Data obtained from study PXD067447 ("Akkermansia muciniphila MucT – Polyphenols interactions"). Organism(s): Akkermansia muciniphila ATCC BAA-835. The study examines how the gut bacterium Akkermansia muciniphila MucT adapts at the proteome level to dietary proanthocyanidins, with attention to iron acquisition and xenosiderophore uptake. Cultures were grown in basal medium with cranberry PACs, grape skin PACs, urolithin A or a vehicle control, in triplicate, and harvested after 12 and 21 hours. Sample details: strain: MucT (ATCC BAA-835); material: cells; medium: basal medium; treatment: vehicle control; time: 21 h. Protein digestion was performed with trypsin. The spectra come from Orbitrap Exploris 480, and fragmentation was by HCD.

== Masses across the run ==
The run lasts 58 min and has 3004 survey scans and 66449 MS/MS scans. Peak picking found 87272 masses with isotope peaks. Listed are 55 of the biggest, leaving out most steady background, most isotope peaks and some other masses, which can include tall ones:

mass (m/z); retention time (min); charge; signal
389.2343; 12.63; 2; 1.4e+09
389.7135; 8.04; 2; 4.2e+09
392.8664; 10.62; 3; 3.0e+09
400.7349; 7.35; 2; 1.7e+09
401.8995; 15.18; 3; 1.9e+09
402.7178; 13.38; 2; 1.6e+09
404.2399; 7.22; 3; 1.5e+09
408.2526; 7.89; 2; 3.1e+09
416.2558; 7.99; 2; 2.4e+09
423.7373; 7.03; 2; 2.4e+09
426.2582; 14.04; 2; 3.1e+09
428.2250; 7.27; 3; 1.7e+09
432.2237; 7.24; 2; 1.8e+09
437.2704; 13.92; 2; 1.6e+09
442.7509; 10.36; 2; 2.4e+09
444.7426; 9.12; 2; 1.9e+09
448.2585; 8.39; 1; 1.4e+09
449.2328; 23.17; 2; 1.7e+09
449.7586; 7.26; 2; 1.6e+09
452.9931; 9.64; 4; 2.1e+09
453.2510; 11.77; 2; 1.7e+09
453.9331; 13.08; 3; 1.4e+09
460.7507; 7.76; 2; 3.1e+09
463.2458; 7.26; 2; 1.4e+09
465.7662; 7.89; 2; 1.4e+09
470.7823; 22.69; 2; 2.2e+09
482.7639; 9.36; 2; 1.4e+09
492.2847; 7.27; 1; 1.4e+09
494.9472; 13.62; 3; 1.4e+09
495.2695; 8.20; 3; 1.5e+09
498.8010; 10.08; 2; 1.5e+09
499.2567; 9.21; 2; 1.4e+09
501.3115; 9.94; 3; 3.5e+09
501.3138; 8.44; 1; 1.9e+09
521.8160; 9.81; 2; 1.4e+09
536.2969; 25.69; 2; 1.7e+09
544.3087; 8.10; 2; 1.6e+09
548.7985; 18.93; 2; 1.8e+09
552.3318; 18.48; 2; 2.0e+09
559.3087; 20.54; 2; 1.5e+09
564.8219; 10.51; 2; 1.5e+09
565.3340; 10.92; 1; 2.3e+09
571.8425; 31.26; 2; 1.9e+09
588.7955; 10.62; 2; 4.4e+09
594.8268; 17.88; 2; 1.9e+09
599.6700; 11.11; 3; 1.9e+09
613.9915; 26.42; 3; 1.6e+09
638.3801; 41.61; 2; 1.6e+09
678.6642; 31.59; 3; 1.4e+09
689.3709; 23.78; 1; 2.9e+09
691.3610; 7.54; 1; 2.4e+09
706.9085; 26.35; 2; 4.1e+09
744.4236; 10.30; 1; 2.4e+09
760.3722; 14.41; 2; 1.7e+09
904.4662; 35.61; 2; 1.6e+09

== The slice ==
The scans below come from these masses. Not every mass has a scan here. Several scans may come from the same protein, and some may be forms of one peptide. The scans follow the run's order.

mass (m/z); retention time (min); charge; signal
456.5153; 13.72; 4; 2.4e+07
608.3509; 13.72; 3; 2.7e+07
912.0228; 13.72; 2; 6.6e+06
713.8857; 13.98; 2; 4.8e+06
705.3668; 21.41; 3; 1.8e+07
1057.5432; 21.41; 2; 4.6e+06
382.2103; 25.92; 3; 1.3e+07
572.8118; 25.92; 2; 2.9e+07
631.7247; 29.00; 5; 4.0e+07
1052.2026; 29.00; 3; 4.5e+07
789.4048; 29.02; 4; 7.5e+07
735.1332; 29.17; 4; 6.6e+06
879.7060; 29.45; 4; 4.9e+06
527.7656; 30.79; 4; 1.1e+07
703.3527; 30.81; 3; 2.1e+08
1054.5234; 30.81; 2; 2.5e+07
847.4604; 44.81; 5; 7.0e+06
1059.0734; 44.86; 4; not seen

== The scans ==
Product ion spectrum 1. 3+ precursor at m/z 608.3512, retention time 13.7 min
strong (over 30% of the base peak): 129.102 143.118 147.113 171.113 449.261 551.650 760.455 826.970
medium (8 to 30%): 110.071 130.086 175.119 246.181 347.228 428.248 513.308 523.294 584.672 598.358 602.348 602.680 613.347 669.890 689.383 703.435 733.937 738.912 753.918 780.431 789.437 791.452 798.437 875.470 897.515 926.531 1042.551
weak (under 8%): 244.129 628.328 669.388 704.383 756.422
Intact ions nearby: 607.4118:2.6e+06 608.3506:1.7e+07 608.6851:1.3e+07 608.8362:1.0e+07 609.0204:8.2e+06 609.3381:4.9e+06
Best hit: AVADKLAEKHGGSIVTVK
Conf.: confident
Fragment assignments:
mz,ion
110.071,imm. H
129.102,y1-H2O
130.086,y1-NH3
143.118,a2
147.113,y1
171.113,b2
244.129,DK internal
246.181,y2
347.228,y3
428.248,ADKL internal
449.261,y9 2+
513.308,y10 2+
523.294,b10-H2O 2+
551.650,y16 3+
584.672,y17 3+
598.358,b6
602.348,prec-H2O 3+
602.680,prec-NH3 3+
613.347,y12 2+
669.388,b7
669.890,y13 2+
689.383,b14 2+
703.435,y7
733.937,y14 2+
738.912,b15 2+
760.455,y8
780.431,b8-H2O
789.437,b16 2+
791.452,y15 2+
798.437,b8
826.970,y16 2+
897.515,y9
926.531,b9

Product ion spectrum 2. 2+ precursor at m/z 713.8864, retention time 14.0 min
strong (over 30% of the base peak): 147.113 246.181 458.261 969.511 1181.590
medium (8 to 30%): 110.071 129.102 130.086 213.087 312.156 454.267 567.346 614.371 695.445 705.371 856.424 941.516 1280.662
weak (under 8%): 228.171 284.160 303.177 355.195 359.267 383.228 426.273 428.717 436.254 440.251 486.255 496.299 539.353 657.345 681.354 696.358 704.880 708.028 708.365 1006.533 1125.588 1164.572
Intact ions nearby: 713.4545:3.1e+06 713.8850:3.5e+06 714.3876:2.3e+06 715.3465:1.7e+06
Best hit: LNQQRESIPDVK
Conf.: probable
Fragment assignments:
mz,ion
129.102,y1-H2O
130.086,y1-NH3
147.113,y1
213.087,PD internal
228.171,y2-H2O
246.181,y2
312.156,PDV internal
428.717,b7 2+
440.251,y4-H2O
458.261,y4
657.345,y11 2+
704.880,prec-H2O 2+
705.371,prec-NH3 2+
856.424,b7
941.516,a8
969.511,b8
1164.572,b10-NH3
1181.590,b10
1280.662,b11

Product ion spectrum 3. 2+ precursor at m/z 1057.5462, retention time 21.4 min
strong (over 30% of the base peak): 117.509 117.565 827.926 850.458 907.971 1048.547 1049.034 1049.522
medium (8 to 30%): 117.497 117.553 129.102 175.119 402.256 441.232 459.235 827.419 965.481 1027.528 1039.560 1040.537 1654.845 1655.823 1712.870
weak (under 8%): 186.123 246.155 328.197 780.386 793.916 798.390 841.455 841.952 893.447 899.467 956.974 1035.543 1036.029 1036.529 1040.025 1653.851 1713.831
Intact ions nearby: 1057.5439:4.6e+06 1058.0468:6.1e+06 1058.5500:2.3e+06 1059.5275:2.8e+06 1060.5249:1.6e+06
Best hit: IADDLGKGNITQEELDRAR
Conf.: probable
Fragment assignments:
mz,ion
175.119,y1
186.123,GK internal
246.155,y2
402.256,y3
793.916,y14 2+
841.455,y15-H2O 2+
841.952,y15-NH3 2+
850.458,y15 2+
907.971,y16 2+
956.974,y17-NH3 2+
965.481,y17 2+
1048.547,prec-H2O 2+
1049.034,prec-NH3 2+

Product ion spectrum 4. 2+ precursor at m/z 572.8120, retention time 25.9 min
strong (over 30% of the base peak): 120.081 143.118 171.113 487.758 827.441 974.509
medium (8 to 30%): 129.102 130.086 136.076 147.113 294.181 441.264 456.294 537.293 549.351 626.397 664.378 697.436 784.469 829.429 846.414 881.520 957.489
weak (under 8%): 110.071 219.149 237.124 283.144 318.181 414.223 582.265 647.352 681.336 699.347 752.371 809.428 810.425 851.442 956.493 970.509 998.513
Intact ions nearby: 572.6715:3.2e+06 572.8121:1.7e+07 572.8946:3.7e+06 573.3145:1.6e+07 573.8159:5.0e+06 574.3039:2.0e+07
Best hit: AVFYDRVFK
Conf.: confident
Fragment assignments:
mz,ion
120.081,imm. F
129.102,y1-H2O
130.086,y1-NH3
136.076,imm. Y
143.118,a2
147.113,y1
171.113,b2
294.181,y2
318.181,b3
414.223,y6 2+
487.758,y7 2+
537.293,y8 2+
549.351,y4
582.265,FYDR internal
647.352,y5-NH3
664.378,y5
752.371,b6
809.428,y6-H2O
827.441,y6
851.442,b7
956.493,y7-H2O
957.489,y7-NH3
970.509,a8
974.509,y7
998.513,b8
Further peaks fit a co-eluting peptide: YTPSAGLPALR (2+), giving y4 456.294, y6 626.397, y7 697.436, y8 784.469, y9 881.520

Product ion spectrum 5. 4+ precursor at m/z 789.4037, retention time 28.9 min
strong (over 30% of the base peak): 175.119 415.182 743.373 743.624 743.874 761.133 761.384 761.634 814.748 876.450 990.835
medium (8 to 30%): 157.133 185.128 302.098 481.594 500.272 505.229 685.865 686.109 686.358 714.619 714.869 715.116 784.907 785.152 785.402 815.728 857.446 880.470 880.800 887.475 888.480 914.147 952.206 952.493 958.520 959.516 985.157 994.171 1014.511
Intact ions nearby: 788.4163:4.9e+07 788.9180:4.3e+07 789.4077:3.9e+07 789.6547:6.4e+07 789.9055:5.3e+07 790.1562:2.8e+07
Best hit: IADDLGKGNITQEELDRARNPILNSMDR
Conf.: probable
Fragment assignments:
mz,ion
157.133,a2
175.119,y1
185.128,b2
302.098,ADD internal
415.182,b4
481.594,y12 3+
686.358,y17 3+
714.619,y25 4+
714.869,y25 4+ isotope
715.116,y25 4+ 2nd isotope
743.373,y26 4+
743.624,y26 4+ isotope
743.874,y26 4+ 2nd isotope
761.133,y27 4+
761.384,y27 4+ isotope
761.634,y27 4+ 2nd isotope
784.907,prec-H2O 4+
785.152,prec-NH3 4+
785.402,prec-NH3 4+ isotope
814.748,y21 3+
857.446,y22 3+
876.450,y23 3+
914.147,y24 3+
952.493,y25 3+
990.835,y26 3+
994.171,b27 3+
1014.511,y27 3+

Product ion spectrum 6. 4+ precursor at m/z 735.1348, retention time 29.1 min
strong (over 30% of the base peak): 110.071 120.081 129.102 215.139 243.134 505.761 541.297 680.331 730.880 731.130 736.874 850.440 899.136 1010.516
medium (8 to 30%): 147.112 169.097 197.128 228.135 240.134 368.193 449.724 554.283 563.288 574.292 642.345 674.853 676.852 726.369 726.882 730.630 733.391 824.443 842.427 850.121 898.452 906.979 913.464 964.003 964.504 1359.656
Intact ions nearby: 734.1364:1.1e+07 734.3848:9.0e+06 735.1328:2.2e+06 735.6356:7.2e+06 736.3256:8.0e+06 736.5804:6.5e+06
Best hit: EIFGKGEHLNLNILPDHPAAETPPAEK
Conf.: confident
Fragment assignments:
mz,ion
110.071,imm. H
120.081,imm. F
129.102,y1-H2O
147.112,y1
169.097,PA internal
215.139,a2
228.135,LN internal
240.134,PAA internal
243.134,b2
449.724,b8 2+
505.761,y10 2+
541.297,y5
554.283,b10-H2O 2+
563.288,b10 2+
574.292,y11 2+
642.345,y6
676.852,b12 2+
680.331,y13 2+
730.630,prec-H2O 4+
730.880,prec-NH3 4+
731.130,prec-NH3 4+ isotope
733.391,b13 2+
736.874,y14 2+
842.427,y8
850.440,y16 2+
899.136,y25 3+
906.979,y17 2+
913.464,y9
964.003,y18 2+
964.504,b17 2+
1010.516,y10
1359.656,y13

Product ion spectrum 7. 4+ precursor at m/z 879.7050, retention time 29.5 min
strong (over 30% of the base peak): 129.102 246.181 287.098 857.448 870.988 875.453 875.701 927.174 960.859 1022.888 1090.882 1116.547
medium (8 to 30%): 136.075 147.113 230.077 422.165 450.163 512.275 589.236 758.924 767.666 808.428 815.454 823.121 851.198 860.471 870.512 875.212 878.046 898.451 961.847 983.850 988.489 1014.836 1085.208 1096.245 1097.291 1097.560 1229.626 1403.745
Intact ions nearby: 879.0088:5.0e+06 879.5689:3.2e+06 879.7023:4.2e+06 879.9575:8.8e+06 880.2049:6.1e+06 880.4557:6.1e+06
Best hit: DNGYWTSLLKDSQAKPERLNQQRESIPDVK
Conf.: probable
Fragment assignments:
mz,ion
129.102,y1-H2O
136.075,imm. Y
147.113,y1
230.077,b2
246.181,y2
287.098,b3
422.165,a4
450.163,b4
860.471,y22 3+
875.453,prec-NH3 4+
875.701,prec-NH3 4+ isotope
927.174,y24 3+
960.859,y25 3+
1022.888,y26 3+
1090.882,b28 3+
1096.245,y28 3+

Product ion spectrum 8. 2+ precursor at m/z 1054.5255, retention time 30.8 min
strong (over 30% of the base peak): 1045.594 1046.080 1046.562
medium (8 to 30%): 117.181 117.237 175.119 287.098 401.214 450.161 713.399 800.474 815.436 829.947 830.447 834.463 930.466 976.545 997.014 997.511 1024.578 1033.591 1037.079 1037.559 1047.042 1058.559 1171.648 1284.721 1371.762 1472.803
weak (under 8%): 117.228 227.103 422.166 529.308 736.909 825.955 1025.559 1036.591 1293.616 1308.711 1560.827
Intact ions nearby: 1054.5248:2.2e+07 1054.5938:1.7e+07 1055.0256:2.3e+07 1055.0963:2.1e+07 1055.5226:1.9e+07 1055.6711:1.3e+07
Best hit: DNGYWTSLLKDSQAKPER
Conf.: confident
Fragment assignments:
mz,ion
175.119,y1
287.098,b3
401.214,y3
422.166,a4
450.161,b4
529.308,y4
736.909,y13 2+
815.436,y7
829.947,y14 2+
830.447,y14 2+ isotope
930.466,y8
997.014,y17 2+
997.511,y17 2+ isotope
1058.559,y9
1171.648,y10
1284.721,y11
1293.616,b11
1371.762,y12
1472.803,y13

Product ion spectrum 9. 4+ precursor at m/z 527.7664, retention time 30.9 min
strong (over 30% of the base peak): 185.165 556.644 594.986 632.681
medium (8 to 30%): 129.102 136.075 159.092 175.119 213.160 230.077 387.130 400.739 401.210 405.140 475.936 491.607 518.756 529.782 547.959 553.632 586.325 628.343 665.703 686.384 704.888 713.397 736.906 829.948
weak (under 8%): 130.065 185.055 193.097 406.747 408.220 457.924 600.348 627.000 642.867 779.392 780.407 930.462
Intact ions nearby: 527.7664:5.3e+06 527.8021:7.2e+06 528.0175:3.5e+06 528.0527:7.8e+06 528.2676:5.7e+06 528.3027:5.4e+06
Same neutral mass as scan 8, in a different charge state and at about the same time. Shared peaks include that scan's y1, y3, y8, y13 2+ and y14 2+.
Best hit: DNGYWTSLLKDSQAKPER
Conf.: confident
Fragment assignments:
mz,ion
136.075,imm. Y
159.092,imm. W
175.119,y1
230.077,b2
401.210,y3
408.220,y7 2+
457.924,y12 3+
491.607,y13 3+
529.782,y9 2+
553.632,y14 3+
586.325,y10 2+
600.348,y5
627.000,y16 3+
642.867,y11 2+
686.384,y12 2+
736.906,y13 2+
829.948,y14 2+
930.462,y8

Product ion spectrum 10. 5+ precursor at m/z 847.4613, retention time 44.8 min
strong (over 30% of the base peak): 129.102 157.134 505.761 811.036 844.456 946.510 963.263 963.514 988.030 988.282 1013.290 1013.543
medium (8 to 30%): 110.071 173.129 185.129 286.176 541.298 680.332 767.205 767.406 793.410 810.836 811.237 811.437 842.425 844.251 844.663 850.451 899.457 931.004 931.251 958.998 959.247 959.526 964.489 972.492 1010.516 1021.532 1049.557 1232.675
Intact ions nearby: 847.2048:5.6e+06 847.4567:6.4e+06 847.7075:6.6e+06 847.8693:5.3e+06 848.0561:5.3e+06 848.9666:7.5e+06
Compared with scan 6, the neutral mass is about 1295.76 Da heavier. Shared peaks include scan 6's y5, y8, y10, y10 2+ and y13 2+.
Best hit: AITVEEVNKLAKEIFGKGEHLNLNILPDHPAAETPPAEK
Conf.: possible
Fragment assignments:
mz,ion
110.071,imm. H
129.102,y1-H2O
157.134,a2
185.129,b2
286.176,b3
505.761,y10 2+
541.298,y5
680.332,y13 2+
793.410,y15 2+
842.425,y8
1010.516,y10

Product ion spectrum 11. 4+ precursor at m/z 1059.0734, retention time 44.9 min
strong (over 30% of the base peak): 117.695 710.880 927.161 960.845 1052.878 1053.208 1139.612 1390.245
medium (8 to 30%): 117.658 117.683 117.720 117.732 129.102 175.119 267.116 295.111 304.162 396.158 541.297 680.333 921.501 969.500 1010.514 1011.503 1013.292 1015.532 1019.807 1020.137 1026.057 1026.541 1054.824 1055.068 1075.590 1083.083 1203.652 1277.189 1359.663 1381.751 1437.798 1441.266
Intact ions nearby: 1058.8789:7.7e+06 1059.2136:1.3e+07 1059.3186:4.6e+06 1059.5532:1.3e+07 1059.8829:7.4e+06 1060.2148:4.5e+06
Relative to scan 6, this peptide measures about 1295.75 Da heavier. Recurring here: that scan's y5, y10, y13 and y13 2+.
Best hit: AITVEEVNKLAKEIFGKGEHLNLNILPDHPAAETPPAEK
Conf.: possible
Fragment assignments:
mz,ion
129.102,y1-H2O
541.297,y5
680.333,y13 2+
1010.514,y10
1054.824,prec-NH3 4+
1055.068,prec-NH3 4+ isotope
1359.663,y13
1437.798,b26 2+

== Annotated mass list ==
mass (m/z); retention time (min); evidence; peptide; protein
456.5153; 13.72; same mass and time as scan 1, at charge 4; AVADKLAEKHGGSIVTVK; Peptidase M16 domain protein (B2UPD6)
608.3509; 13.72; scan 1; AVADKLAEKHGGSIVTVK; Peptidase M16 domain protein (B2UPD6)
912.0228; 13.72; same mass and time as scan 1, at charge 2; AVADKLAEKHGGSIVTVK; Peptidase M16 domain protein (B2UPD6)
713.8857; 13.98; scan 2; LNQQRESIPDVK; Peptidase M16 domain protein (B2UPD6)
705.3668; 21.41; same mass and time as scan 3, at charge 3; IADDLGKGNITQEELDRAR; Peptidase M16 domain protein (B2UPD6)
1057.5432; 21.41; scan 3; IADDLGKGNITQEELDRAR; Peptidase M16 domain protein (B2UPD6)
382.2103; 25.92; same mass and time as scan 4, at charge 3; AVFYDRVFK; Peptidase M16 domain protein (B2UPD6)
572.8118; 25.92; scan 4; AVFYDRVFK; Peptidase M16 domain protein (B2UPD6)
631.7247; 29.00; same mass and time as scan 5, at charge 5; IADDLGKGNITQEELDRARNPILNSMDR; Peptidase M16 domain protein (B2UPD6)
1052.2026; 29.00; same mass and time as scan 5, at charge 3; IADDLGKGNITQEELDRARNPILNSMDR; Peptidase M16 domain protein (B2UPD6)
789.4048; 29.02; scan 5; IADDLGKGNITQEELDRARNPILNSMDR; Peptidase M16 domain protein (B2UPD6)
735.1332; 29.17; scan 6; EIFGKGEHLNLNILPDHPAAETPPAEK; Peptidase M16 domain protein (B2UPD6)
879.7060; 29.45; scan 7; DNGYWTSLLKDSQAKPERLNQQRESIPDVK; Peptidase M16 domain protein (B2UPD6)
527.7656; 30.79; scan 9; DNGYWTSLLKDSQAKPER; Peptidase M16 domain protein (B2UPD6)
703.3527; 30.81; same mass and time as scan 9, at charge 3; DNGYWTSLLKDSQAKPER; Peptidase M16 domain protein (B2UPD6)
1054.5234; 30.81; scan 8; DNGYWTSLLKDSQAKPER; Peptidase M16 domain protein (B2UPD6)
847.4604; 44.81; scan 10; AITVEEVNKLAKEIFGKGEHLNLNILPDHPAAETPPAEK (uncertain); Peptidase M16 domain protein (B2UPD6), if the peptide is right
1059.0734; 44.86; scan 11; AITVEEVNKLAKEIFGKGEHLNLNILPDHPAAETPPAEK (uncertain); Peptidase M16 domain protein (B2UPD6), if the peptide is right

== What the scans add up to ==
- Scans 1, 2, 3, 4, 5, 6, 7, 8 and 9: 8 peptides of Peptidase M16 domain protein (Amuc_0576, B2UPD6). These scans cover residues 765-773, 822-849, 853-882, 895-921 and 973-990 of its 1442 residues. Scans 10 and 11 may belong here too.